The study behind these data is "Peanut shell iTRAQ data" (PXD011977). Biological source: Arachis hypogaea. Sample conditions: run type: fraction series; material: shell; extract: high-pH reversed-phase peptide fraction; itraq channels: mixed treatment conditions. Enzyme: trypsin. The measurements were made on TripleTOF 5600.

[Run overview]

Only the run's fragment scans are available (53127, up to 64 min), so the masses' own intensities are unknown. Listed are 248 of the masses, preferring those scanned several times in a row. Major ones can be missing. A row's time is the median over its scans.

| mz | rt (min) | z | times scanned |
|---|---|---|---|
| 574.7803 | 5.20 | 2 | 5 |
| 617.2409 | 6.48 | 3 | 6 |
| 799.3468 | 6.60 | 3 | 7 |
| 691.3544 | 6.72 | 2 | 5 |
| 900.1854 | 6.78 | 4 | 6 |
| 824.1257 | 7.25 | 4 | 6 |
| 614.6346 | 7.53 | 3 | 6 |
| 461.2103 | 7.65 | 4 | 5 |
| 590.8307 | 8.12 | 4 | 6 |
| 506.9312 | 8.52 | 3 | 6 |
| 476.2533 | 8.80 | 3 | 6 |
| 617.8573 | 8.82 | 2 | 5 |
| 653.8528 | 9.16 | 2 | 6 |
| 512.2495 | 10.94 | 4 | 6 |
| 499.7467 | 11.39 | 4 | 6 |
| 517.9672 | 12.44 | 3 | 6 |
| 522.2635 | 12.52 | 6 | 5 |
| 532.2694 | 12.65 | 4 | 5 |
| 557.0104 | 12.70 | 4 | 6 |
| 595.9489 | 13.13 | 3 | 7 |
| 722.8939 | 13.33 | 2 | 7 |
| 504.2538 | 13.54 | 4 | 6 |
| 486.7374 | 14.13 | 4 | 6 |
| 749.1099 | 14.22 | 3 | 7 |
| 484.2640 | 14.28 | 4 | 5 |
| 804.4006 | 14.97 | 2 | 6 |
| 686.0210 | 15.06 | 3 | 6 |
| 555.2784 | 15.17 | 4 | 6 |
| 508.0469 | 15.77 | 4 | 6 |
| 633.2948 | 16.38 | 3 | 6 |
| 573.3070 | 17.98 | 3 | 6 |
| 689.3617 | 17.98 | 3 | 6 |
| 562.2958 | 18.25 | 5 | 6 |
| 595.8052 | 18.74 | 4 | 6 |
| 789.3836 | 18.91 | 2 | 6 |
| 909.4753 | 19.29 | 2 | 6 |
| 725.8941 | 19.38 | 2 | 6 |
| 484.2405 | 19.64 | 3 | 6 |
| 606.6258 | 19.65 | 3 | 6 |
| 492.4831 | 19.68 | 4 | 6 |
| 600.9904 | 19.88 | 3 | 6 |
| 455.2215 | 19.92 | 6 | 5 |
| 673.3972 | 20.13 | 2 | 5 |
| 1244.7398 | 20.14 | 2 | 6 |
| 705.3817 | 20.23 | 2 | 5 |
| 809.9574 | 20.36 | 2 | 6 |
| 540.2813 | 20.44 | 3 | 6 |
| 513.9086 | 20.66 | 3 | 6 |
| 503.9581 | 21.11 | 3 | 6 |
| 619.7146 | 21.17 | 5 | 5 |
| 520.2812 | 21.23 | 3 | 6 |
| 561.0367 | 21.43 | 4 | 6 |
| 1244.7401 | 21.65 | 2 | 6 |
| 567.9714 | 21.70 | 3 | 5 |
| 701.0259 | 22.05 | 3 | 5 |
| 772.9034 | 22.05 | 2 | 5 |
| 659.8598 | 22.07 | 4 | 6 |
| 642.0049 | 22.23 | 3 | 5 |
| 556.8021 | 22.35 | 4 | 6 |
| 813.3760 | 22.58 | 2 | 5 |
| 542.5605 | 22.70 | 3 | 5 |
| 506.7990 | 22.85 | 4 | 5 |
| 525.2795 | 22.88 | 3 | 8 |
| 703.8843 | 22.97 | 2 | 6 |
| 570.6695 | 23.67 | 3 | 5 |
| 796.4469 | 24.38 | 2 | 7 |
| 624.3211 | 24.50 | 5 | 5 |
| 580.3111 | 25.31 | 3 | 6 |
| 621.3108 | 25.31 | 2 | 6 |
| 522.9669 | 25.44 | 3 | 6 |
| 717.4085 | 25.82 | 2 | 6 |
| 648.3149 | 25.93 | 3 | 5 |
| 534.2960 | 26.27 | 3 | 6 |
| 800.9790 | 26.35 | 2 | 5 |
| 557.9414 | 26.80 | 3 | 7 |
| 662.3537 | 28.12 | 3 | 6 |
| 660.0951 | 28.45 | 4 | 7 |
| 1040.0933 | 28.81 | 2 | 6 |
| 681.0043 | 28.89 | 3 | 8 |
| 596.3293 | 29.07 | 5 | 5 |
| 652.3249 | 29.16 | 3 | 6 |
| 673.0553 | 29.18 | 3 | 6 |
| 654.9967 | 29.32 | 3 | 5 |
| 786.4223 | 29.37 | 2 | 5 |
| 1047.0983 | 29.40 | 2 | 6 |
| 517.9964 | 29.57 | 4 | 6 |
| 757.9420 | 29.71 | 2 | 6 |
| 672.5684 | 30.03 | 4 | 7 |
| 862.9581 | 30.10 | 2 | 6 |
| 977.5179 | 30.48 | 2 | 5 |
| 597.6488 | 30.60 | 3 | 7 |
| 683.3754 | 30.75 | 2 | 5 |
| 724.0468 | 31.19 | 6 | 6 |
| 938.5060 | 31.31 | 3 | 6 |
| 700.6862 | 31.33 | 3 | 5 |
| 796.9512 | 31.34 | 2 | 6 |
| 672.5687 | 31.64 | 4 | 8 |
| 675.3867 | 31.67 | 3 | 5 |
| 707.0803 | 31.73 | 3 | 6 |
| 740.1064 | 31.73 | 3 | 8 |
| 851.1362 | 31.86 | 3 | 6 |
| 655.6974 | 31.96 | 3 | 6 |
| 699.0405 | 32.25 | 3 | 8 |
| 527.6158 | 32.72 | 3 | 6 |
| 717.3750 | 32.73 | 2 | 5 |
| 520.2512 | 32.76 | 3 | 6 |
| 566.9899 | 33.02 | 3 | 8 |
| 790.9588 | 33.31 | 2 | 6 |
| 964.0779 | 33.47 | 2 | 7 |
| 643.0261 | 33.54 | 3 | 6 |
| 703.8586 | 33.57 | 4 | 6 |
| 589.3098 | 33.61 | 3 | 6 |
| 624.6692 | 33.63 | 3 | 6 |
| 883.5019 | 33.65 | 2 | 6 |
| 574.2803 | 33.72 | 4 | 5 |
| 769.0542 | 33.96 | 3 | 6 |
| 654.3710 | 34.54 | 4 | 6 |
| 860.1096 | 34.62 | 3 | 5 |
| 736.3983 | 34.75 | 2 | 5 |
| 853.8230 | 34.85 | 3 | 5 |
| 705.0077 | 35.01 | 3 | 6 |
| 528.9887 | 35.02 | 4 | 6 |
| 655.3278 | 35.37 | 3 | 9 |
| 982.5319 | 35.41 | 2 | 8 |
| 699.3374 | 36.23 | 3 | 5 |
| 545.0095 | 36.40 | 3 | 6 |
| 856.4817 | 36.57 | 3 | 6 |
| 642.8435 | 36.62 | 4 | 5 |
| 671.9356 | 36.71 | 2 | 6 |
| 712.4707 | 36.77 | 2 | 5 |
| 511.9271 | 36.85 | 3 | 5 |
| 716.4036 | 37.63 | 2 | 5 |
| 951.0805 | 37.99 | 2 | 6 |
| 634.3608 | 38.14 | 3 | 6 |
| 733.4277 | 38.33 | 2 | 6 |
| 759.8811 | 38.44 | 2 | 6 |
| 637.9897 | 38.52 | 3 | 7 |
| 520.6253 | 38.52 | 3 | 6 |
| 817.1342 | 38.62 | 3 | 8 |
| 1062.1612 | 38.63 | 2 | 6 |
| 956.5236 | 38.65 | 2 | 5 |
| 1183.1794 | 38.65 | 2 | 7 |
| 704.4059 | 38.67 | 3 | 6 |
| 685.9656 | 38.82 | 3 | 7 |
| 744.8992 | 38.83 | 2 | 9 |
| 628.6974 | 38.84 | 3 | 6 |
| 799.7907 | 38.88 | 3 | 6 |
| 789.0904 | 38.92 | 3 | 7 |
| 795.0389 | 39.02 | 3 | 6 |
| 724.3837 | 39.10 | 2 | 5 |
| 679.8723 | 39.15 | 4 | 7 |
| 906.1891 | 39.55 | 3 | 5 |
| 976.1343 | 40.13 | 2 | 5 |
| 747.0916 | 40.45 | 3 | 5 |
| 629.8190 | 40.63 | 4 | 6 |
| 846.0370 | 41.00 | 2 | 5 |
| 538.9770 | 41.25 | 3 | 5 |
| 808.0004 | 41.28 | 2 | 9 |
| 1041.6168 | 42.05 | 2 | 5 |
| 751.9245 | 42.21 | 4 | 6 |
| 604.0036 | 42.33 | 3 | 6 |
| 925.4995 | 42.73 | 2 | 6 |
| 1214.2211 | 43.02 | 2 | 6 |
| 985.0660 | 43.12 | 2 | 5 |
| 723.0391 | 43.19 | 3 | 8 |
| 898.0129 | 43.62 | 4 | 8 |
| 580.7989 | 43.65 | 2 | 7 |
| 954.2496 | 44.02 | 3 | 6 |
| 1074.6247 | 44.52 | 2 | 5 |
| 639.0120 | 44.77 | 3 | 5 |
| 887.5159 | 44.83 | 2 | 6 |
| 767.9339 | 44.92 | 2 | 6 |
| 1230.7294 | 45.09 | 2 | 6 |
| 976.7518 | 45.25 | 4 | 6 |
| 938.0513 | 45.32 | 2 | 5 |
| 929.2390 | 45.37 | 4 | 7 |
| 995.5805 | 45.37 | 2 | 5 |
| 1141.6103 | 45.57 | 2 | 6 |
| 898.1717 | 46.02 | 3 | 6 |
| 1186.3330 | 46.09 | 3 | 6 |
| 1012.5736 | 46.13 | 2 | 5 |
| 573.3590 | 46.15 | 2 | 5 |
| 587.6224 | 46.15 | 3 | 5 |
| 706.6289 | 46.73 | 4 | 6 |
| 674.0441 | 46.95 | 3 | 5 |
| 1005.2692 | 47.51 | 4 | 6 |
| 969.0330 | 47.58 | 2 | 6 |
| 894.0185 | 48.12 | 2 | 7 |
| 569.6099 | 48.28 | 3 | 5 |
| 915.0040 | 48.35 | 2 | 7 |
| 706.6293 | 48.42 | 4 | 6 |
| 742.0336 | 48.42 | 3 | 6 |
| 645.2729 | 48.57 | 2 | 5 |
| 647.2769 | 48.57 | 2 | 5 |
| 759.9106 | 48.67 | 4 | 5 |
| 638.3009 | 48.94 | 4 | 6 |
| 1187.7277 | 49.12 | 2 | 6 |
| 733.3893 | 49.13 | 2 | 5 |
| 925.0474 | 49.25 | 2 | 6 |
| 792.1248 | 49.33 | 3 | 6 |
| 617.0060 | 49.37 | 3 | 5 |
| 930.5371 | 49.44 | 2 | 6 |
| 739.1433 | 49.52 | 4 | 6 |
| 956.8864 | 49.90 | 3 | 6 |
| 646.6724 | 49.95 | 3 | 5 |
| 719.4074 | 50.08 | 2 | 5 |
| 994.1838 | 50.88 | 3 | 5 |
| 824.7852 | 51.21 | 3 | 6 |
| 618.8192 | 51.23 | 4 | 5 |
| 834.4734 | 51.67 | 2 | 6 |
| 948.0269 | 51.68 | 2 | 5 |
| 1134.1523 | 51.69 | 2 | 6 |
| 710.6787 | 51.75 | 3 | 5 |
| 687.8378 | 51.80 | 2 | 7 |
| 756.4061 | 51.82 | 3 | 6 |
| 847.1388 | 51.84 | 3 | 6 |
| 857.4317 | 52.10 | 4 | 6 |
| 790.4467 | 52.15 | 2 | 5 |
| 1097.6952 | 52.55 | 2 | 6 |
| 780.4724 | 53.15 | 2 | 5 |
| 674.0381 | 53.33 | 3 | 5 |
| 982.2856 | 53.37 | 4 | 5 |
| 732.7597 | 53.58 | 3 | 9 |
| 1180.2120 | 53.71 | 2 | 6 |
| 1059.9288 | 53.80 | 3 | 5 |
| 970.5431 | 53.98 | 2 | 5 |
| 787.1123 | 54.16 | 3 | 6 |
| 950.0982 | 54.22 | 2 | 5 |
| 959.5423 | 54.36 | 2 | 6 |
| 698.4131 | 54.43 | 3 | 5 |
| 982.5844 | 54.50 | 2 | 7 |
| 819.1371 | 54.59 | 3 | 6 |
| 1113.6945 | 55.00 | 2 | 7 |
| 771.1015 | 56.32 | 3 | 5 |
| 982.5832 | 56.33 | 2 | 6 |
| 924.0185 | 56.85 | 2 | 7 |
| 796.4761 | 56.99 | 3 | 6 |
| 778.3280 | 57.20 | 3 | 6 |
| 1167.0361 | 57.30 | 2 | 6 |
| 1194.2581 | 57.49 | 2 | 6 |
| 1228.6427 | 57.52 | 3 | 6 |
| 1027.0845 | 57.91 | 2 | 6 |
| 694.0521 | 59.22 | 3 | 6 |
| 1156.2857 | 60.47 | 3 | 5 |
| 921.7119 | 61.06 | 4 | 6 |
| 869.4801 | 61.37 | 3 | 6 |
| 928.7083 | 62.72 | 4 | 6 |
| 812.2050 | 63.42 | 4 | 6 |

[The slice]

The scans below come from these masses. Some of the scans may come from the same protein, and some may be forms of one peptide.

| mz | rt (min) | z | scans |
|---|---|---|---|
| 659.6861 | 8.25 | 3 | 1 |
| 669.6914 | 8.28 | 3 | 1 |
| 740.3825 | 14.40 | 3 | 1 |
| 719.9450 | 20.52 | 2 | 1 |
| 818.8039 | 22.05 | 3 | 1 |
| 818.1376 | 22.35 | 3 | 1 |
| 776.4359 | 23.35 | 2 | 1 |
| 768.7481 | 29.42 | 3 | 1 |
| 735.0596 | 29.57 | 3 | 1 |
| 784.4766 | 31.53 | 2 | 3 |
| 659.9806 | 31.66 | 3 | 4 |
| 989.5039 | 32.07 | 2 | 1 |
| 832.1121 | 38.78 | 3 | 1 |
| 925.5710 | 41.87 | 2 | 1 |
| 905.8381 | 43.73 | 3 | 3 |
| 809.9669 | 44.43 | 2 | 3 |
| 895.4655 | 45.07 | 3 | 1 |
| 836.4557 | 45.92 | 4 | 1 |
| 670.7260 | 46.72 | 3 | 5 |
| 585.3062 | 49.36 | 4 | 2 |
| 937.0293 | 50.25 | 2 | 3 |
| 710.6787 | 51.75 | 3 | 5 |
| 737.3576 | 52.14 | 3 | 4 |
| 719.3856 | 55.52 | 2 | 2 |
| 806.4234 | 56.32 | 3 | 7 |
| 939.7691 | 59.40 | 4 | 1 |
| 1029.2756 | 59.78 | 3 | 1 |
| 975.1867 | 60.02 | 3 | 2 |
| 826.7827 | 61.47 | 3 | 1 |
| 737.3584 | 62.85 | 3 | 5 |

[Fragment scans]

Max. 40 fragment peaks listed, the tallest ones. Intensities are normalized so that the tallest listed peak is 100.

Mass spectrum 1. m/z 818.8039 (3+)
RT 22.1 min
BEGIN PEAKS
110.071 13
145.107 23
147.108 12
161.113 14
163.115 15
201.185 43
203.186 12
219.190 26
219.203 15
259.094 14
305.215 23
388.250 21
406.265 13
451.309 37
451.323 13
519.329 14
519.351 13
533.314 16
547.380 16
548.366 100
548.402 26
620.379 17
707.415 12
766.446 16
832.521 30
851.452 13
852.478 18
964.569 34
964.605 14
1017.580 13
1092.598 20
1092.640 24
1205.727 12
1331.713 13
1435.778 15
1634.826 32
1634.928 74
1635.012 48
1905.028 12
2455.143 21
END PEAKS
Peak assignments:
| m/z | ion |
|---|---|
| 451.323 | y1 +K[iTRAQ8plex] |
| 548.366 | y2 +P |
| 388.250 | y4^2+ +NL |
| 832.521 | y5 +G |
| 1017.580 | y7 +GQ |
| 406.265 | b1 +[iTRAQ8plex]-T |
| 519.351 | b2 +I |
| 707.415 | b4 +TS |
| 964.569 | b7 +SGI |
| 1092.640 | b8 +Q |
| 1205.727 | b9 +L |
| 1435.778 | b11 +TE |
| 1905.028 | b16 |
| 305.215 | whole tag |
Possible identities:
#1 [iTRAQ8plex]-TITSSGIQLTEGQGNLPK[iTRAQ8plex] isolated at M+2, probable

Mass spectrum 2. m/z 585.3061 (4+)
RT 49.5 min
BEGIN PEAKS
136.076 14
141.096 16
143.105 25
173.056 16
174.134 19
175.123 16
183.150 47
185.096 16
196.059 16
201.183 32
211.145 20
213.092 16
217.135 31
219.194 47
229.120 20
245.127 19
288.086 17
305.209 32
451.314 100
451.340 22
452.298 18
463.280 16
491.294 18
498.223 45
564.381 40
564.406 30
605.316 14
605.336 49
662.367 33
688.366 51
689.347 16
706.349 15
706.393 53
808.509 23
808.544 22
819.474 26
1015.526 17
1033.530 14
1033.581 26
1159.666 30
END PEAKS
Peak assignments: no ion series assigned
Possible identities: no reliable match

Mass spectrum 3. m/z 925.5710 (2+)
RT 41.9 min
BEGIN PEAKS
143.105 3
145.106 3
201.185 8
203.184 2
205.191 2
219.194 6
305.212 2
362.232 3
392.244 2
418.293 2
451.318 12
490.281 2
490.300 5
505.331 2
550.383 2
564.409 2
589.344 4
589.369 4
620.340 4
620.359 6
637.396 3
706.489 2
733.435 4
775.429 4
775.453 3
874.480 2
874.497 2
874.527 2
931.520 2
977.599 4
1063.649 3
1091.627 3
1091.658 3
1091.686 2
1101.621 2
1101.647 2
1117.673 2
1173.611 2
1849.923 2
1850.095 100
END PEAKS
Peak assignments:
| m/z | ion |
|---|---|
| 451.318 | y1 +K[iTRAQ8plex] |
| 564.409 | y2 +L |
| 1117.673 | y7 |
| 392.244 | b1 +[iTRAQ8plex]-S |
| 505.331 | b2 +L |
| 620.359 | b3 +D |
| 733.435 | b4 +L |
| 1173.611 | b8 |
| 305.212 | whole tag |
Possible identities:
#1 [iTRAQ8plex]-SLDLPDIDILK[iTRAQ8plex], probable

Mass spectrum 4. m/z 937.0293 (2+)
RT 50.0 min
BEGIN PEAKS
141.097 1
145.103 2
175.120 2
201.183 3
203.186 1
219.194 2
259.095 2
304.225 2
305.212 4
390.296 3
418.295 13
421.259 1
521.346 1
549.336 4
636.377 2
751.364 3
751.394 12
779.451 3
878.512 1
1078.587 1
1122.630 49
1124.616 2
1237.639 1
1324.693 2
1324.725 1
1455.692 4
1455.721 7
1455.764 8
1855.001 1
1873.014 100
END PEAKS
Peak assignments:
| m/z | ion |
|---|---|
| 175.120 | y1 +R |
| 421.259 | y3 +FV |
| 779.451 | y7 |
| 878.512 | y8 +V |
| 1122.630 | y10 +PF |
| 1237.639 | y11 +D |
| 1324.693 | y12 +S |
| 1455.721 | y13 +M |
| 418.295 | b1 +[iTRAQ8plex]-I |
| 549.336 | b2 +M |
| 636.377 | b3 +S |
| 751.394 | b4 +D |
| 390.296 | a1 |
| 521.346 | a2 |
| 1873.014 | p |
| 305.212 | whole tag |
Possible identities:
#1 [iTRAQ8plex]-IMSDPFVGSLTFVR, confident

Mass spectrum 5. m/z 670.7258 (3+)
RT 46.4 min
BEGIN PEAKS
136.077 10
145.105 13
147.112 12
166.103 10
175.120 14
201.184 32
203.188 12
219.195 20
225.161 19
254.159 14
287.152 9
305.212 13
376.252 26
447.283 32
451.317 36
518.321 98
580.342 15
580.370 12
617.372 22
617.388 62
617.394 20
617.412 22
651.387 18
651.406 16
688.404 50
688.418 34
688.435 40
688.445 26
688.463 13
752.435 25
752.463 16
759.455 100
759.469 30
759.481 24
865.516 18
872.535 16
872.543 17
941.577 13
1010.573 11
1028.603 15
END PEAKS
Peak assignments:
| m/z | ion |
|---|---|
| 451.317 | y1 +K[iTRAQ8plex] |
| 580.370 | y2 +E |
| 651.406 | y3 +A |
| 752.435 | y4 +T |
| 865.516 | y5 +L |
| 376.252 | b1 +[iTRAQ8plex]-A |
| 447.283 | b2 +A |
| 518.321 | b3 +A |
| 617.394 | b4 +V |
| 688.435 | b5 +A |
| 759.469 | b6 +A |
| 872.543 | b7 +L |
| 617.372 | y9-H2O^2+ |
| 688.404 | y11-H2O^2+ |
| 941.577 | b8-H2O |
| 1028.603 | b9-H2O |
| 305.212 | whole tag |
Possible identities:
#1 [iTRAQ8plex]-AAAVAALSSVLTAEK[iTRAQ8plex], confident

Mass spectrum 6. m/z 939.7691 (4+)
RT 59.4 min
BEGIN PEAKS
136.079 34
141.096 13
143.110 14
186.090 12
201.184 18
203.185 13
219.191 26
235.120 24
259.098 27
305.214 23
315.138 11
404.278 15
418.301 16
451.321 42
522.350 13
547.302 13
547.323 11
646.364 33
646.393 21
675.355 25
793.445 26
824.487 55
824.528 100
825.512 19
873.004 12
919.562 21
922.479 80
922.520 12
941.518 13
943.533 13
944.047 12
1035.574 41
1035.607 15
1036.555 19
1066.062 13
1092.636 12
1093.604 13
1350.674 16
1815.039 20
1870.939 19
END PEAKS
Peak assignments:
| m/z | ion |
|---|---|
| 451.321 | y1 +K[iTRAQ8plex] |
| 824.528 | y4 +PLY |
| 1815.039 | y14 |
| 943.533 | y15^2+ +A |
| 1066.062 | y17^2+ +NM |
| 547.323 | b2 +[iTRAQ8plex]-QN |
| 646.393 | b3 +V |
| 793.445 | b4 +F |
| 922.479 | b5 +E |
| 1035.574 | b6 +I |
| 1870.939 | b13 |
| 186.090 | int(GQ) |
| 235.120 | int(PH) |
| 305.214 | whole tag |
Possible identities:
#1 [iTRAQ8plex]-QNVFEIGQEYINMAASLEGLSPHVPLYK[iTRAQ8plex], probable

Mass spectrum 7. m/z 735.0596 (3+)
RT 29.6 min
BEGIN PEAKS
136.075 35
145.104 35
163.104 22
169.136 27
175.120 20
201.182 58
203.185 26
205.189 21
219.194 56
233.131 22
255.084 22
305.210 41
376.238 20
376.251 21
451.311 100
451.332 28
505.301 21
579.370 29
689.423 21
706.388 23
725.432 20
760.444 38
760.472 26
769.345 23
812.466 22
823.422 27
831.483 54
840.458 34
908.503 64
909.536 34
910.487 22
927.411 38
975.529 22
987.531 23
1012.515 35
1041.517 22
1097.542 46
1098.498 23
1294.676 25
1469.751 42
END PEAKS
Peak assignments:
| m/z | ion |
|---|---|
| 451.311 | y1 +K[iTRAQ8plex] |
| 579.370 | y3 +GA |
| 840.458 | y6 +SSS |
| 987.531 | y7 +F |
| 376.251 | b1 +[iTRAQ8plex]-A |
| 505.301 | b2 +E |
| 689.423 | b4 +AL |
| 760.444 | b5 +A |
| 831.483 | b6 +A |
| 305.210 | whole tag |
Possible identities:
#1 [iTRAQ8plex]-AEALAALNSAFSSSGAK[iTRAQ8plex], confident

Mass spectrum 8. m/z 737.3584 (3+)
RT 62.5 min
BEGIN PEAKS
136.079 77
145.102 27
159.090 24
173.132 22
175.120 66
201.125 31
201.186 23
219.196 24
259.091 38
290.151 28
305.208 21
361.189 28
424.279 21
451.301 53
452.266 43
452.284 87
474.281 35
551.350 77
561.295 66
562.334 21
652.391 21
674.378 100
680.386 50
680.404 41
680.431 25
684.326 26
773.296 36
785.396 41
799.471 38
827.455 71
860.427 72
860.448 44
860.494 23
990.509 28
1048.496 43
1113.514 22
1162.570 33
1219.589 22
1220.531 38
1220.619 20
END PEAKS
Peak assignments:
| m/z | ion |
|---|---|
| 175.120 | y1 +R |
| 290.151 | y2 +D |
| 361.189 | y3 +A |
| 561.295 | y5 +SL |
| 674.378 | y6 +L |
| 860.448 | y8 +GE |
| 1048.496 | y10 +GM |
| 452.284 | b1 +[iTRAQ8plex]-F |
| 551.350 | b2 +V |
| 680.386 | b3 +E |
| 827.455 | b4 +F |
| 990.509 | b5 +Y |
| 1162.570 | b7 +GD |
| 1219.589 | b8 +G |
| 424.279 | a1 |
| 652.391 | a3 |
| 136.079 | Y immonium |
Possible identities:
#1 [iTRAQ8plex]-FVEFYGDGMGELSLADR, confident

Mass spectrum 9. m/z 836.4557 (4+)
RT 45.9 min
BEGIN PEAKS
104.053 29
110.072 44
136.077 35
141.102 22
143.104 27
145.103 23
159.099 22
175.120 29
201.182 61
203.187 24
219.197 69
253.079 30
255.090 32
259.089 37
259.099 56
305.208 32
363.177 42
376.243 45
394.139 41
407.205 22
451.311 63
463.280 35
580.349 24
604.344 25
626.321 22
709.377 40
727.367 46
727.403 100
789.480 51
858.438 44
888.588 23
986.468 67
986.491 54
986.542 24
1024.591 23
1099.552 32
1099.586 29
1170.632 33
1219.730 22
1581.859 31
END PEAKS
Peak assignments:
| m/z | ion |
|---|---|
| 451.311 | y1 +K[iTRAQ8plex] |
| 1219.730 | y8 |
| 376.243 | b1 +[iTRAQ8plex]-A |
| 463.280 | b2 +S |
| 727.403 | b4 +YT |
| 858.438 | b5 +M |
| 986.491 | b6 +Q |
| 1099.586 | b7 +L |
| 1170.632 | b8 +A |
| 709.377 | b4-H2O |
| 363.177 | int(PQH) |
| 104.053 | M immonium |
| 110.072 | H immonium |
| 136.077 | Y immonium |
Possible identities:
#1 [iTRAQ8plex]-ASYTMQLAMFDVVPQHIQNQLATK[iTRAQ8plex], probable

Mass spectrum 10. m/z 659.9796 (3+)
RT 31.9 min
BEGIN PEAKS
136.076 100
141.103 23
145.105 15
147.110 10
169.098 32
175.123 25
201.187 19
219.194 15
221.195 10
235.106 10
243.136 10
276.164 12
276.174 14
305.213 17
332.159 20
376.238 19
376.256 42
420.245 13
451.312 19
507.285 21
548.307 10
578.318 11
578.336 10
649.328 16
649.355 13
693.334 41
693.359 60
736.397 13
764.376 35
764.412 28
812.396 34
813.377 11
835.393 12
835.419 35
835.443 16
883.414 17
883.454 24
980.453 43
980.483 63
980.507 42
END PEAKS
Peak assignments:
| m/z | ion |
|---|---|
| 276.164 | y2 +TR |
| 649.328 | y5 +MLE |
| 812.396 | y6 +Y |
| 883.414 | y7 +A |
| 980.483 | y8 +P |
| 376.256 | b1 +[iTRAQ8plex]-A |
| 507.285 | b2 +M |
| 578.336 | b3 +A |
| 693.359 | b4 +D |
| 764.376 | b5 +A |
| 835.419 | b6 +A |
| 736.397 | a5 |
| 235.106 | int(AY) |
| 332.159 | int(AYP) |
| 136.076 | Y immonium |
| 305.213 | whole tag |
Possible identities:
#1 [iTRAQ8plex]-AMADAAYPAYMLETR, confident

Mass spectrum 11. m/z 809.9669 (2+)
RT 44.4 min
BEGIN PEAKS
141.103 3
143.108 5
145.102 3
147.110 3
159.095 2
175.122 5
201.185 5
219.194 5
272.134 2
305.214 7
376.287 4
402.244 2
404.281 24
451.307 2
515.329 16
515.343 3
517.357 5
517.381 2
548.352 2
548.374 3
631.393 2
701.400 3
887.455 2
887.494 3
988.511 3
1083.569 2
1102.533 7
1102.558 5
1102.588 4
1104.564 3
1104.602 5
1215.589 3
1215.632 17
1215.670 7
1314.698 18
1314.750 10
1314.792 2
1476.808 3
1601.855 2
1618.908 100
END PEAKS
Peak assignments:
| m/z | ion |
|---|---|
| 175.122 | y1 +R |
| 402.244 | y3 +IN |
| 515.329 | y4 +I |
| 701.400 | y6 +AD |
| 988.511 | y8 +TW |
| 1102.558 | y9 +N |
| 1215.632 | y10 +I |
| 404.281 | b1 +[iTRAQ8plex]-V |
| 517.357 | b2 +I |
| 1104.602 | b7 |
| 272.134 | y2-NH3 |
| 376.287 | a1 |
| 1618.908 | p |
| 305.214 | whole tag |
Possible identities:
#1 [iTRAQ8plex]-VINTWADIINR, confident

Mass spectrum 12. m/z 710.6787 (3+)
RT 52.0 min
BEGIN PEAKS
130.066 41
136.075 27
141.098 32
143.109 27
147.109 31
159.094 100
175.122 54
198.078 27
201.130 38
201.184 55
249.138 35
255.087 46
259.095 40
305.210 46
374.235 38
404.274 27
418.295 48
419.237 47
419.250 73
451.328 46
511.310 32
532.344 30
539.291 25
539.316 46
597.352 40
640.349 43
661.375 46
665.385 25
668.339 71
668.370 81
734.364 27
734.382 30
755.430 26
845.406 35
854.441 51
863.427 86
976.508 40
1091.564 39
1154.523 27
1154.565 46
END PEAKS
Peak assignments:
| m/z | ion |
|---|---|
| 175.122 | y1 +R |
| 419.237 | y3 +ML |
| 734.382 | y6 +SLD |
| 863.427 | y7 +E |
| 976.508 | y8 +I |
| 539.316 | b2 +[iTRAQ8plex]-SF |
| 854.441 | b4 +EW |
| 1154.523 | b7 +GQD |
| 845.406 | y7-H2O |
| 511.310 | a2 |
| 640.349 | a3 |
| 159.094 | W immonium |
| 305.210 | whole tag |
Possible identities:
#1 [iTRAQ8plex]-SFEWGQDIESLDMLR, confident

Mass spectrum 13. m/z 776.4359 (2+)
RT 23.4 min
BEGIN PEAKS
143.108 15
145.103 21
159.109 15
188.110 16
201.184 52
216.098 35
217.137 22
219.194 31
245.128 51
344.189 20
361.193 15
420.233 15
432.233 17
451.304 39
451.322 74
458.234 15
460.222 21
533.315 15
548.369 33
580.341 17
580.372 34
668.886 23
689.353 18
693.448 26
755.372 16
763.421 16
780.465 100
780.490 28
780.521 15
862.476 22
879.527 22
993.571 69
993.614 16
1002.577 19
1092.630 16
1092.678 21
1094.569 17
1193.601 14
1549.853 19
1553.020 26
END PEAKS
Peak assignments:
| m/z | ion |
|---|---|
| 451.322 | y1 +K[iTRAQ8plex] |
| 580.372 | y2 +E |
| 693.448 | y3 +L |
| 780.465 | y4 +S |
| 993.571 | y6 +NV |
| 1092.678 | y7 +V |
| 668.886 | y9^2+ +PF |
| 216.098 | b2 +TN |
| 460.222 | b4 +PF |
| 755.372 | b7-NH3 |
Possible identities:
#1 TNPFVNVSLEK[iTRAQ8plex], confident

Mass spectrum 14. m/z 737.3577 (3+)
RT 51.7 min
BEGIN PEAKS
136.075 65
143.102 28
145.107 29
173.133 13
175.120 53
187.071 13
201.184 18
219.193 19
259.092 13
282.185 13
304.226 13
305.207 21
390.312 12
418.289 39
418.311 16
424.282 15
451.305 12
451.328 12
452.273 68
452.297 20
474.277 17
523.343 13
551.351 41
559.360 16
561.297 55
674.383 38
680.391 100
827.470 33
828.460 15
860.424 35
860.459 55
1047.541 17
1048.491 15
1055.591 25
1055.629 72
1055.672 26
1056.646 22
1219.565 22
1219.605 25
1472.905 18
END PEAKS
Same precursor as scan 8, but 11 min earlier. The peaks in common include scan 8's b3, b4, b8, y1, y5, y6, y8 and y10.
Peak assignments:
| m/z | ion |
|---|---|
| 175.120 | y1 +R |
| 561.297 | y5 |
| 674.383 | y6 +L |
| 860.459 | y8 +GE |
| 1048.491 | y10 +GM |
| 452.273 | b1 +[iTRAQ8plex]-F |
| 551.351 | b2 +V |
| 680.391 | b3 +E |
| 827.470 | b4 +F |
| 1047.541 | b6 +YG |
| 1219.605 | b8 +DG |
| 424.282 | a1 |
| 187.071 | int(GE) |
| 136.075 | Y immonium |
Possible identities:
#1 [iTRAQ8plex]-FVEFYGDGMGELSLADR, confident

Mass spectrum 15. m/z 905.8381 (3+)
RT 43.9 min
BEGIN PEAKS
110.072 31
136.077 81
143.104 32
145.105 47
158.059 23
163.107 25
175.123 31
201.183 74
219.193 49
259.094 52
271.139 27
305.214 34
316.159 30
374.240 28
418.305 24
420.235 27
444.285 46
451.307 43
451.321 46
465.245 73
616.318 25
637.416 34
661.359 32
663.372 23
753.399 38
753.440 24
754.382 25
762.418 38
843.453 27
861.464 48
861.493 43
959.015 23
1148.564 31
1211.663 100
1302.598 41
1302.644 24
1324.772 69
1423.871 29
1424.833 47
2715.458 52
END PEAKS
Peak assignments:
| m/z | ion |
|---|---|
| 451.321 | y1 +K[iTRAQ8plex] |
| 637.416 | y3 +SV |
| 465.245 | b1 +[iTRAQ8plex]-C[Carbamidomethyl] |
| 661.359 | b3 +PV |
| 762.418 | b4 +T |
| 861.493 | b5 +V |
| 271.139 | int(VNG) |
| 136.077 | Y immonium |
| 305.214 | whole tag |
Possible identities:
#1 [iTRAQ8plex]-C[Carbamidomethyl]PVTVLQDYSEVVNGISVK[iTRAQ8plex], probable

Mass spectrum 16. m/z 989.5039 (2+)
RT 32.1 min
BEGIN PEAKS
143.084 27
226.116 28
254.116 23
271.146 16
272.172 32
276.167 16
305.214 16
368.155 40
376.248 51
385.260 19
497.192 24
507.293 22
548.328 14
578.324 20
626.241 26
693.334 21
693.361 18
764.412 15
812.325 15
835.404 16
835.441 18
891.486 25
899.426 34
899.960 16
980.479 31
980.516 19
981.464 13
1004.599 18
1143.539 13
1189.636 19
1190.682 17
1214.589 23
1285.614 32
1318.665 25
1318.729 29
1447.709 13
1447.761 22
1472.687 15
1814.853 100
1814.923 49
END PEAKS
The same neutral mass as scan 10, in a different charge state and at about the same time. The peaks in common include scan 10's b1, b2, b3, b4, y2 and y8.
Peak assignments:
| m/z | ion |
|---|---|
| 276.167 | y2 +TR |
| 980.479 | y8 |
| 1143.539 | y9 +Y |
| 1214.589 | y10 +A |
| 1285.614 | y11 +A |
| 376.248 | b1 +[iTRAQ8plex]-A |
| 507.293 | b2 +M |
| 578.324 | b3 +A |
| 693.361 | b4 +D |
| 835.441 | b6 +AA |
| 305.214 | whole tag |
Possible identities:
#1 [iTRAQ8plex]-AMADAAYPAYMLETR, confident

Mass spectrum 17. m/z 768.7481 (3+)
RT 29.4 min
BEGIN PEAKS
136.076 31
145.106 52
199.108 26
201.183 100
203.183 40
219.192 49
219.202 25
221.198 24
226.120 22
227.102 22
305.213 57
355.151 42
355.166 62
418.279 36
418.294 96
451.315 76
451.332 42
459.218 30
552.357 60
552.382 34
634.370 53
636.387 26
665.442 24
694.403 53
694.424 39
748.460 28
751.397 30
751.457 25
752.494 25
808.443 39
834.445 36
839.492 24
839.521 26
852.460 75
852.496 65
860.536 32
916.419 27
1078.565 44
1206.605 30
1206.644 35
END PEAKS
Peak assignments:
| m/z | ion |
|---|---|
| 451.315 | y1 +K[iTRAQ8plex] |
| 552.357 | y2 +T |
| 665.442 | y3 +L |
| 752.494 | y4 +S |
| 839.521 | y5 +S |
| 418.294 | b1 +[iTRAQ8plex]-L |
| 694.403 | b3 +FE |
| 852.460 | b5 +GT |
| 1078.565 | b7 +PE |
| 1206.644 | b8 +Q |
| 834.445 | b5-H2O |
| 305.213 | whole tag |
Possible identities:
#1 [iTRAQ8plex]-LFEGTPEQMQSSLTK[iTRAQ8plex], confident

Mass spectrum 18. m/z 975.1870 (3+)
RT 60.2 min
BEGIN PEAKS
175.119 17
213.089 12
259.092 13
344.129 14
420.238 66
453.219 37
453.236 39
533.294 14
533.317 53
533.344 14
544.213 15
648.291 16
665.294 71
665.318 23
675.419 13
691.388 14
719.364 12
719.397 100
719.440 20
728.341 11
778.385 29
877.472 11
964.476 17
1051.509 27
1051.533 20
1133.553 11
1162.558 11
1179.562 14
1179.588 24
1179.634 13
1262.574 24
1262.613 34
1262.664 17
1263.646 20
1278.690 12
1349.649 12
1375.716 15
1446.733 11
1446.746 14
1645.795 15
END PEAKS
Peak assignments:
| m/z | ion |
|---|---|
| 175.119 | y1 +R |
| 453.236 | y3 +MF |
| 665.318 | y5 +PD |
| 778.385 | y6 +L |
| 877.472 | y7 +V |
| 964.476 | y8 +S |
| 1051.533 | y9 +S |
| 1179.588 | y10 +Q |
| 420.238 | b1 +[iTRAQ8plex]-D |
| 533.317 | b2 +I |
| 719.397 | b3 +W |
| 1262.613 | b8 |
| 1375.716 | b9 +I |
| 1446.746 | b10 +A |
| 648.291 | y5-NH3 |
| 1162.558 | y10-NH3 |
| 213.089 | int(PD) |
| 259.092 | int(EE) |
| 344.129 | int(PDM) |
Possible identities:
#1 [iTRAQ8plex]-DIWPSTEEIAQAVQSSVLPDMFR, confident

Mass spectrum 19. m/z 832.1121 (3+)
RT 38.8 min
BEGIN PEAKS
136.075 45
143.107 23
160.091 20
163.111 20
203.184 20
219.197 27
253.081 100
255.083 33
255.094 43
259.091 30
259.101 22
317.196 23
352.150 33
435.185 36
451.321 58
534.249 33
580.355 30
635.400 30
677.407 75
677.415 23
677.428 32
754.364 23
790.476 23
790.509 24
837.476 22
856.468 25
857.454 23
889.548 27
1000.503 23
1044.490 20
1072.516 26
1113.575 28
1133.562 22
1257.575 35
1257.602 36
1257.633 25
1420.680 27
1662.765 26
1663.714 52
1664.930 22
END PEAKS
Peak assignments:
| m/z | ion |
|---|---|
| 1133.562 | b7 |
| 136.075 | Y immonium |
Possible identities:
#1 [iTRAQ8plex]-YMNYVSAPQAGAIATFAGTTR, possible
#2 [iTRAQ8plex]-NHPDDVSLAGDGFDTVVK[iTRAQ8plex], unlikely
More than one peptide fits the precursor and some of the fragments.

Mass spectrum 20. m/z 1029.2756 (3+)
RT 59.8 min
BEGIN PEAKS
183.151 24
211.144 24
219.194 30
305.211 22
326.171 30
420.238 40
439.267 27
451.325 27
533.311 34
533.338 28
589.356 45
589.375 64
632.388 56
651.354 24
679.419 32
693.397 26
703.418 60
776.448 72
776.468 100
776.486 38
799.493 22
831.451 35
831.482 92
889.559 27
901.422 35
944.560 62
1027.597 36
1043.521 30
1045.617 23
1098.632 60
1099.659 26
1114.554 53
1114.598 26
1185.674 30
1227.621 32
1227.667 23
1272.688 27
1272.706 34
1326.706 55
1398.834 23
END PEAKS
Peak assignments:
| m/z | ion |
|---|---|
| 451.325 | y1 +K[iTRAQ8plex] |
| 679.419 | y3 +PM |
| 776.468 | y4 +P |
| 889.559 | y5 +L |
| 589.356 | b3 +[iTRAQ8plex]-GVQ |
| 799.493 | b5 +PL |
| 1027.597 | b7 +LD |
| 1098.632 | b8 +A |
| 1099.659 | y7-H2O |
| 326.171 | int(PID) |
| 305.211 | whole tag |
Possible identities:
#1 [iTRAQ8plex]-GVQPLLDAVVDYLPSPIDLPPMK[iTRAQ8plex], probable

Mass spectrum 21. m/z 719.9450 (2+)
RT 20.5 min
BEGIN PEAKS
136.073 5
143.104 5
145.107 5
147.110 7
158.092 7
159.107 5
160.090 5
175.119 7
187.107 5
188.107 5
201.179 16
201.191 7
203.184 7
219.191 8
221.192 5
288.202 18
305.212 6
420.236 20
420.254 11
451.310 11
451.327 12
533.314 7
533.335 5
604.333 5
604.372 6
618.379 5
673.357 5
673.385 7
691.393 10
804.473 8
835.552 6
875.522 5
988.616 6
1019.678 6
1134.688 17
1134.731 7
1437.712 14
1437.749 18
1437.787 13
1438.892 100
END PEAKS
Peak assignments:
| m/z | ion |
|---|---|
| 451.310 | y1 +K[iTRAQ8plex] |
| 835.552 | y5 |
| 1019.678 | y7 +IA |
| 420.236 | b1 +[iTRAQ8plex]-D |
| 533.314 | b2 +I |
| 604.372 | b3 +A |
| 691.393 | b4 +S |
| 804.473 | b5 +I |
| 875.522 | b6 +A |
| 988.616 | b7 +L |
| 673.385 | b4-H2O |
| 305.212 | whole tag |
Possible identities:
#1 [iTRAQ8plex]-DIASIALK[iTRAQ8plex], confident

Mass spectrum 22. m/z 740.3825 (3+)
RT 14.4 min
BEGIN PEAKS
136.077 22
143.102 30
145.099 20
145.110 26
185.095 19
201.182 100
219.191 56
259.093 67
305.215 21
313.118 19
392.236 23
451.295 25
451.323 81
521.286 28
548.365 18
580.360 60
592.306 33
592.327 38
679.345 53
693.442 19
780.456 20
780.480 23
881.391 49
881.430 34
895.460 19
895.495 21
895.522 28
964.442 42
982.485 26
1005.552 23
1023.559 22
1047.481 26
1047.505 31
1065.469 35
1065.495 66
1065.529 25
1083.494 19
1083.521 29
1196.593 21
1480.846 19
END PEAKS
Peak assignments:
| m/z | ion |
|---|---|
| 451.323 | y1 +K[iTRAQ8plex] |
| 580.360 | y2 +E |
| 693.442 | y3 +L |
| 780.480 | y4 +S |
| 895.495 | y5 +D |
| 1023.559 | y6 +Q |
| 521.286 | b2 +[iTRAQ8plex]-SE |
| 592.327 | b3 +A |
| 679.345 | b4 +S |
| 881.430 | b6 +SD |
| 1083.521 | b8 +TT |
| 1196.593 | b9 +L |
| 1005.552 | y6-H2O |
| 964.442 | b7-H2O |
| 1065.495 | b8-H2O |
| 305.215 | whole tag |
Possible identities:
#1 [iTRAQ8plex]-SEASSDTTLQDSLEK[iTRAQ8plex], confident

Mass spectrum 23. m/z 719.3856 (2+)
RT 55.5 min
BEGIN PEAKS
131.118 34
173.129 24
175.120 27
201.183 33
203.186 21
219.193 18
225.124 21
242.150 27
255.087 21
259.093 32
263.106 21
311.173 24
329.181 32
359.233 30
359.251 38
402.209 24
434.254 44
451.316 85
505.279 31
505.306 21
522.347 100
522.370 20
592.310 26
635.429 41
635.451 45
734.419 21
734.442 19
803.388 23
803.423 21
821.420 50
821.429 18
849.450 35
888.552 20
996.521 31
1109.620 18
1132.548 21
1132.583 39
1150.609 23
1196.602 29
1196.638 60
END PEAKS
Peak assignments:
| m/z | ion |
|---|---|
| 175.120 | y1 +R |
| 359.233 | y3 +IA |
| 734.419 | y6 +FID |
| 849.450 | y7 +D |
| 996.521 | y8 +F |
| 1109.620 | y9 +L |
| 1196.638 | y10 +S |
| 242.150 | b2 +LQ |
| 329.181 | b3 +S |
| 225.124 | b2-NH3 |
| 311.173 | b3-H2O |
Possible identities:
#1 LQSLFDFIDIAR, confident

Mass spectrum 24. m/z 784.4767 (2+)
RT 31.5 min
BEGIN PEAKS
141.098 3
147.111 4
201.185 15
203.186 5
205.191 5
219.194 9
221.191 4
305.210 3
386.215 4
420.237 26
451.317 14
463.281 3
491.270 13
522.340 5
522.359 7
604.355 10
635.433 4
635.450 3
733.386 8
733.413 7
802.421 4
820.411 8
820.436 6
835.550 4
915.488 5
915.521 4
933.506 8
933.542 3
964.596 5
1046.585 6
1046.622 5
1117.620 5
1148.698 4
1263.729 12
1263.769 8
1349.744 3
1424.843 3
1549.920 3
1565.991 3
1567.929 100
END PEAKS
Peak assignments:
| m/z | ion |
|---|---|
| 451.317 | y1 +K[iTRAQ8plex] |
| 522.359 | y2 +A |
| 635.433 | y3 +L |
| 835.550 | y5 +SL |
| 964.596 | y6 +E |
| 1148.698 | y8 +AL |
| 420.237 | b1 +[iTRAQ8plex]-D |
| 491.270 | b2 +A |
| 604.355 | b3 +L |
| 733.413 | b4 +E |
| 820.436 | b5 +S |
| 933.506 | b6 +L |
| 1046.585 | b7 +L |
| 1117.620 | b8 +A |
| 802.421 | b5-H2O |
| 915.521 | b6-H2O |
| 463.281 | a2 |
| 1567.929 | p |
| 305.210 | whole tag |
Possible identities:
#1 [iTRAQ8plex]-DALESLLAK[iTRAQ8plex], confident

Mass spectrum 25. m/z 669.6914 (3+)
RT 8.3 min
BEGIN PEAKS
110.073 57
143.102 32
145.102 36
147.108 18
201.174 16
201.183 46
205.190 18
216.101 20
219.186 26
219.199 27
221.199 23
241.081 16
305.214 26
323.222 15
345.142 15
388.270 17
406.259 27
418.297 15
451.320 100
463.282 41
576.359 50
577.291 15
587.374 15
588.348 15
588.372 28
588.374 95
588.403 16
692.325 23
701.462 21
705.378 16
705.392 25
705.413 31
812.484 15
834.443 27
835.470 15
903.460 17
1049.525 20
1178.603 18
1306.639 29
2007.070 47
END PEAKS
Peak assignments:
| m/z | ion |
|---|---|
| 451.320 | y1 +K[iTRAQ8plex] |
| 588.374 | y2 +H |
| 701.462 | y3 +I |
| 406.259 | b1 +[iTRAQ8plex]-T |
| 463.282 | b2 +G |
| 576.359 | b3 +L |
| 705.413 | b4 +E |
| 834.443 | b5 +E |
| 1049.525 | b7 +SQ |
| 1178.603 | b8 +E |
| 1306.639 | b9 +Q |
| 812.484 | y4-NH3 |
| 903.460 | b6-H2O |
| 345.142 | int(ESQ) |
| 110.073 | H immonium |
| 305.214 | whole tag |
Possible identities:
#1 [iTRAQ8plex]-TGLEESQEQIHK[iTRAQ8plex], confident

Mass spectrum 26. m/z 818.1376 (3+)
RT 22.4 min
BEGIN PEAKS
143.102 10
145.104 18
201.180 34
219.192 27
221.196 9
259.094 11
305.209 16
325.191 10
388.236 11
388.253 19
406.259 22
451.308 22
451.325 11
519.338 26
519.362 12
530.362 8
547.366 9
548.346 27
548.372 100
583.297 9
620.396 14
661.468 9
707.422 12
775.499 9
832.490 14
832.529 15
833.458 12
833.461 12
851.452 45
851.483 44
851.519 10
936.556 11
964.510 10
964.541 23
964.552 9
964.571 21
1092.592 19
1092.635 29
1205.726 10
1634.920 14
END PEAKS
Peak assignments:
| m/z | ion |
|---|---|
| 451.325 | y1 +K[iTRAQ8plex] |
| 548.372 | y2 +P |
| 661.468 | y3 +L |
| 775.499 | y4 +N |
| 388.253 | y4^2+ |
| 832.529 | y5 +G |
| 406.259 | b1 +[iTRAQ8plex]-T |
| 519.338 | b2 +I |
| 620.396 | b3 +T |
| 707.422 | b4 +S |
| 851.483 | b6 +SG |
| 964.571 | b7 +I |
| 1092.635 | b8 +Q |
| 1205.726 | b9 +L |
| 530.362 | y2-H2O |
| 833.461 | b6-H2O |
| 325.191 | int(NLP) |
Possible identities:
#1 [iTRAQ8plex]-TITSSGIQLTEGQGNLPK[iTRAQ8plex], confident

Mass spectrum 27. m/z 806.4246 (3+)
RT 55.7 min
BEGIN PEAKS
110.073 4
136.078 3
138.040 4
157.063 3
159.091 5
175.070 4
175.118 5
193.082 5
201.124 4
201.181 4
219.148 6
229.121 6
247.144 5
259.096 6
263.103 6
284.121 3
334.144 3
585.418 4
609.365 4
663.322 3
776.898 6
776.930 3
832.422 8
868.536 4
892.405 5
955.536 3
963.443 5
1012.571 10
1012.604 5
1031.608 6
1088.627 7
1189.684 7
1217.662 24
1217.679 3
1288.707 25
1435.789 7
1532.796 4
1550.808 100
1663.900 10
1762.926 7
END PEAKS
Peak assignments:
| m/z | ion |
|---|---|
| 193.082 | y2 +SS |
| 1031.608 | b6 |
| 1088.627 | b7 +G |
| 1217.679 | b8 +E |
| 1288.707 | b9 +A |
| 1435.789 | b10 +F |
| 1550.808 | b11 +D |
| 1663.900 | b12 +I |
| 955.536 | b14^2+ +VF |
| 175.070 | y2-H2O |
| 1532.796 | b11-H2O |
| 1189.684 | a8 |
| 219.148 | int(VF-CO) |
| 247.144 | int(VF) |
| 263.103 | int(FD) |
Possible identities:
#1 [iTRAQ8plex]-RLNLTEGEAFDIVFVESSS, confident

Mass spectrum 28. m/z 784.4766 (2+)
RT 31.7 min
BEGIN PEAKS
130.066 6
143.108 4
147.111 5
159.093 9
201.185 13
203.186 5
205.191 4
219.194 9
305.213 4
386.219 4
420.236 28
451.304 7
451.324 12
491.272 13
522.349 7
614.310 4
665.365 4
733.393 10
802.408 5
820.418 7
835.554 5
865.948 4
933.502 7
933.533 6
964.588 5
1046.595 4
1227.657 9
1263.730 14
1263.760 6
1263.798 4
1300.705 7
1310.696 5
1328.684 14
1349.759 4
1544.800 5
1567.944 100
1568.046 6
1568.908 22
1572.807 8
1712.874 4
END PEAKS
Same precursor as scan 24 and at about the same time. Shared peaks include that scan's b1, b2, b5, b7, y1, y2, y5 and y6.
Peak assignments:
| m/z | ion |
|---|---|
| 451.324 | y1 +K[iTRAQ8plex] |
| 522.349 | y2 +A |
| 835.554 | y5 +SLL |
| 964.588 | y6 +E |
| 420.236 | b1 +[iTRAQ8plex]-D |
| 491.272 | b2 +A |
| 733.393 | b4 +LE |
| 820.418 | b5 +S |
| 933.533 | b6 +L |
| 1046.595 | b7 +L |
| 802.408 | b5-H2O |
| 1567.944 | p |
Possible identities:
#1 [iTRAQ8plex]-DALESLLAK[iTRAQ8plex], confident

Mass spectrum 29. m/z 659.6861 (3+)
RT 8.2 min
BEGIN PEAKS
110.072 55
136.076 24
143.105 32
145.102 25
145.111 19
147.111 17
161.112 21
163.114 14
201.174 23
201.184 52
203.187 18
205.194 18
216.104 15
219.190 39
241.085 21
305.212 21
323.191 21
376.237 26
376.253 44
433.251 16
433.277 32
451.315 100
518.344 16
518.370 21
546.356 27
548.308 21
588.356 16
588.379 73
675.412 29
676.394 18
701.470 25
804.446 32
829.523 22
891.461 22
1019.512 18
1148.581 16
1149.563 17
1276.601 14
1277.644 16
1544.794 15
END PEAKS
Peak assignments:
| m/z | ion |
|---|---|
| 451.315 | y1 +K[iTRAQ8plex] |
| 588.379 | y2 +H |
| 701.470 | y3 +I |
| 829.523 | y4 +Q |
| 1544.794 | y10 |
| 376.253 | b1 +[iTRAQ8plex]-A |
| 433.277 | b2 +G |
| 546.356 | b3 +L |
| 804.446 | b5 +EE |
| 891.461 | b6 +S |
| 1019.512 | b7 +Q |
| 1148.581 | b8 +E |
| 518.370 | a3 |
| 110.072 | H immonium |
| 305.212 | whole tag |
Possible identities:
#1 [iTRAQ8plex]-AGLEESQEQIHK[iTRAQ8plex], confident

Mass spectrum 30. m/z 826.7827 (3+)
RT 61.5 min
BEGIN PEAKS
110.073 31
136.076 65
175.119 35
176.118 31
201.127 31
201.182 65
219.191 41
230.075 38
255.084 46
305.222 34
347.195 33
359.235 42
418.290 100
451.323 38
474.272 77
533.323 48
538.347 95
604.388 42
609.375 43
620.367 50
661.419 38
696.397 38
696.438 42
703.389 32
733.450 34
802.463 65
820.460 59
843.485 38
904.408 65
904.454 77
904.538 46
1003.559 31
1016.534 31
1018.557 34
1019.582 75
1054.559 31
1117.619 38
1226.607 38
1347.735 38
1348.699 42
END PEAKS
Peak assignments:
| m/z | ion |
|---|---|
| 175.119 | y1 +R |
| 359.235 | y3 +AL |
| 1016.534 | y9 |
| 418.290 | b1 +[iTRAQ8plex]-I |
| 604.388 | b3 +SV |
| 661.419 | b4 +G |
| 1018.557 | b7 +IED |
| 1117.619 | b8 +V |
| 1226.607 | y11-H2O |
Possible identities:
#1 [iTRAQ8plex]-ISVGIEDVNDLISDLDNALR isolated at M+3, possible
#2 [iTRAQ8plex]-ISVGIEDVNDLISDLDN[Deamidated]ALR isolated at M+2, unlikely
#3 [iTRAQ8plex]-ISVGIEDVN[Deamidated]DLISDLDNALR isolated at M+2, unlikely
A deamidated peptide is hard to tell from a heavier isotope of the unmodified one.

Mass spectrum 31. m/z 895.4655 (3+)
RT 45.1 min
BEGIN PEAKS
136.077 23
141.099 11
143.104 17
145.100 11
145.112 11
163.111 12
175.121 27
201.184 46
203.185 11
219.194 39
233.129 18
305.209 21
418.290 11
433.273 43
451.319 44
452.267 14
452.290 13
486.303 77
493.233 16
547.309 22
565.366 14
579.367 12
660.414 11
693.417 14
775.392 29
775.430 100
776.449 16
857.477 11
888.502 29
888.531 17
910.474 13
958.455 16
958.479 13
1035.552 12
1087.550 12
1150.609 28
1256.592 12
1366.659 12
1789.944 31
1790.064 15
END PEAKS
Peak assignments:
| m/z | ion |
|---|---|
| 451.319 | y1 +K[iTRAQ8plex] |
| 579.367 | y2 +Q |
| 857.477 | y4 +DY |
| 433.273 | b1 +[iTRAQ8plex]-Q |
| 547.309 | b2 +N |
| 775.430 | b4 +LD |
| 888.502 | b5 +I |
| 1150.609 | b7 +FD |
| 136.077 | Y immonium |
Possible identities:
#1 [iTRAQ8plex]-QNLDIFDFSLTNDDYQK[iTRAQ8plex], probable

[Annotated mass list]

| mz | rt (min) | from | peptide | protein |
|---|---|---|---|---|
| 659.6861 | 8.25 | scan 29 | [iTRAQ8plex]-AGLEESQEQIHK[iTRAQ8plex] | Small ribosomal subunit protein uS10 domain-containing protein (A0A445EG00) |
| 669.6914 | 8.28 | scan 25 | [iTRAQ8plex]-TGLEESQEQIHK[iTRAQ8plex] | a variant or close relative of Small ribosomal subunit protein uS10 domain-containing protein (A0A445EG00) |
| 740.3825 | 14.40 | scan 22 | [iTRAQ8plex]-SEASSDTTLQDSLEK[iTRAQ8plex] | Lipoyl-binding domain-containing protein (A0A445B8E4) |
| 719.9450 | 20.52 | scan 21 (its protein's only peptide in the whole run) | [iTRAQ8plex]-DIASIALK[iTRAQ8plex] | Cullin-associated NEDD8-dissociated protein 1 (A0A445EL13) (rests on one peptide) |
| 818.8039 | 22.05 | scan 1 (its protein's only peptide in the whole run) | [iTRAQ8plex]-TITSSGIQLTEGQGNLPK[iTRAQ8plex] isolated at M+2 | glucose-6-phosphate 1-epimerase (A0A444WRX1) (rests on one peptide) |
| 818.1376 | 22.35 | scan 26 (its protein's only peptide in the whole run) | [iTRAQ8plex]-TITSSGIQLTEGQGNLPK[iTRAQ8plex] | glucose-6-phosphate 1-epimerase (A0A444WRX1) (rests on one peptide) |
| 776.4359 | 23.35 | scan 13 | TNPFVNVSLEK[iTRAQ8plex] | Lipoyl-binding domain-containing protein (A0A445B8E4) |
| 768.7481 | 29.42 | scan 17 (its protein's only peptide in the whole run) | [iTRAQ8plex]-LFEGTPEQMQSSLTK[iTRAQ8plex] | hydroxyacylglutathione hydrolase (A0A444Y8H8) (rests on one peptide) |
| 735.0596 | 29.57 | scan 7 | [iTRAQ8plex]-AEALAALNSAFSSSGAK[iTRAQ8plex] | HP domain-containing protein (A0A445E0T2) |
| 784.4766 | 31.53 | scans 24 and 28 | [iTRAQ8plex]-DALESLLAK[iTRAQ8plex] | Cystathionine beta-lyase, chloroplastic (A0A445CM19) |
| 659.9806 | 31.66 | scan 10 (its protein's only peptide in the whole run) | [iTRAQ8plex]-AMADAAYPAYMLETR | nicotinate-nucleotide diphosphorylase (carboxylating) (A0A445B130) (rests on one peptide) |
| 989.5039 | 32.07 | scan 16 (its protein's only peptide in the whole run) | [iTRAQ8plex]-AMADAAYPAYMLETR | nicotinate-nucleotide diphosphorylase (carboxylating) (A0A445B130) (rests on one peptide) |
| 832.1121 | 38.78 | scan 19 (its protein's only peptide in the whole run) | [iTRAQ8plex]-YMNYVSAPQAGAIATFAGTTR (uncertain) | Molybdopterin synthase catalytic subunit (A0A444XYJ5), if the peptide is right (rests on one peptide) |
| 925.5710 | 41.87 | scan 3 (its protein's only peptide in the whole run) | [iTRAQ8plex]-SLDLPDIDILK[iTRAQ8plex] | RNA helicase (A0A444ZS48) (rests on one peptide) |
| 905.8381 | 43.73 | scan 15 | [iTRAQ8plex]-C[Carbamidomethyl]PVTVLQDYSEVVNGISVK[iTRAQ8plex] | Uncharacterized protein (A0A444YYD4) |
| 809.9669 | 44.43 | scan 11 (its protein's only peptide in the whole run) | [iTRAQ8plex]-VINTWADIINR | psbA (rests on one peptide) |
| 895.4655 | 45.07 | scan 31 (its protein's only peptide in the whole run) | [iTRAQ8plex]-QNLDIFDFSLTNDDYQK[iTRAQ8plex] | NADP-dependent oxidoreductase domain-containing protein (A0A445C2Q4) (rests on one peptide) |
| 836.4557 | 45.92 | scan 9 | [iTRAQ8plex]-ASYTMQLAMFDVVPQHIQNQLATK[iTRAQ8plex] | Elongation factor G, chloroplastic (A0A445ASQ8) |
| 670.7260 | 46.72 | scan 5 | [iTRAQ8plex]-AAAVAALSSVLTAEK[iTRAQ8plex] | HP domain-containing protein (A0A445E0T2) |
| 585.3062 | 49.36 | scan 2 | unknown | - |
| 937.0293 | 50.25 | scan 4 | [iTRAQ8plex]-IMSDPFVGSLTFVR | Elongation factor G, chloroplastic (A0A445ASQ8) |
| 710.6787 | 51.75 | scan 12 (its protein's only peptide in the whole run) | [iTRAQ8plex]-SFEWGQDIESLDMLR | Stress-response A/B barrel domain-containing protein (A0A444Y7G3) (rests on one peptide) |
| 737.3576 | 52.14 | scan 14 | [iTRAQ8plex]-FVEFYGDGMGELSLADR | aconitate hydratase (A0A445BWT0) |
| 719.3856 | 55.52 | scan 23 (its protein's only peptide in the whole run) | LQSLFDFIDIAR | UBX domain-containing protein (A0A444WR07) (rests on one peptide) |
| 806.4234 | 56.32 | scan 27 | [iTRAQ8plex]-RLNLTEGEAFDIVFVESSS | Uncharacterized protein (A0A444YYD4) |
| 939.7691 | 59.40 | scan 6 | [iTRAQ8plex]-QNVFEIGQEYINMAASLEGLSPHVPLYK[iTRAQ8plex] | HP domain-containing protein (A0A445E0T2) |
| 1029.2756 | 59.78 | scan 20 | [iTRAQ8plex]-GVQPLLDAVVDYLPSPIDLPPMK[iTRAQ8plex] | Elongation factor G, chloroplastic (A0A445ASQ8) |
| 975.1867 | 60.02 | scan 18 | [iTRAQ8plex]-DIWPSTEEIAQAVQSSVLPDMFR | aconitate hydratase (A0A445BWT0) |
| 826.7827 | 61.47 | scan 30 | [iTRAQ8plex]-ISVGIEDVNDLISDLDNALR isolated at M+3 (uncertain) | Cystathionine beta-lyase, chloroplastic (A0A445CM19), if the peptide is right |
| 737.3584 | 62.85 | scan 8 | [iTRAQ8plex]-FVEFYGDGMGELSLADR | aconitate hydratase (A0A445BWT0) |

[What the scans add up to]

- Scans 4, 9 and 20: 3 peptides of Elongation factor G, chloroplastic (Ahy_B01g053859, A0A445ASQ8). These scans cover residues 351-373, 401-414 and 752-775 of its 781 residues.
- Scans 5, 6 and 7: 3 peptides of HP domain-containing protein (Ahy_A03g015563, A0A445E0T2). These scans cover residues 679-706, 801-817 and 834-848 of its 970 residues.
- Scans 8, 14 and 18: 2 peptides of aconitate hydratase (Ahy_A08g039624, A0A445BWT0). These scans cover residues 374-390 and 695-717 of its 1001 residues.
- Scans 13 and 22: 2 peptides of Lipoyl-binding domain-containing protein (Ahy_A10g050001, A0A445B8E4). These scans cover residues 73-87 and 173-183 of its 284 residues.
- Scans 15 and 27: 2 peptides of Uncharacterized protein (Ahy_B05g074262, A0A444YYD4). These scans cover residues 60-78 and 177-195 of its 359 residues.
- Scans 25 and 29: 2 peptides of Small ribosomal subunit protein uS10 domain-containing protein (Ahy_A02g009160, A0A445EG00) or of its close relatives.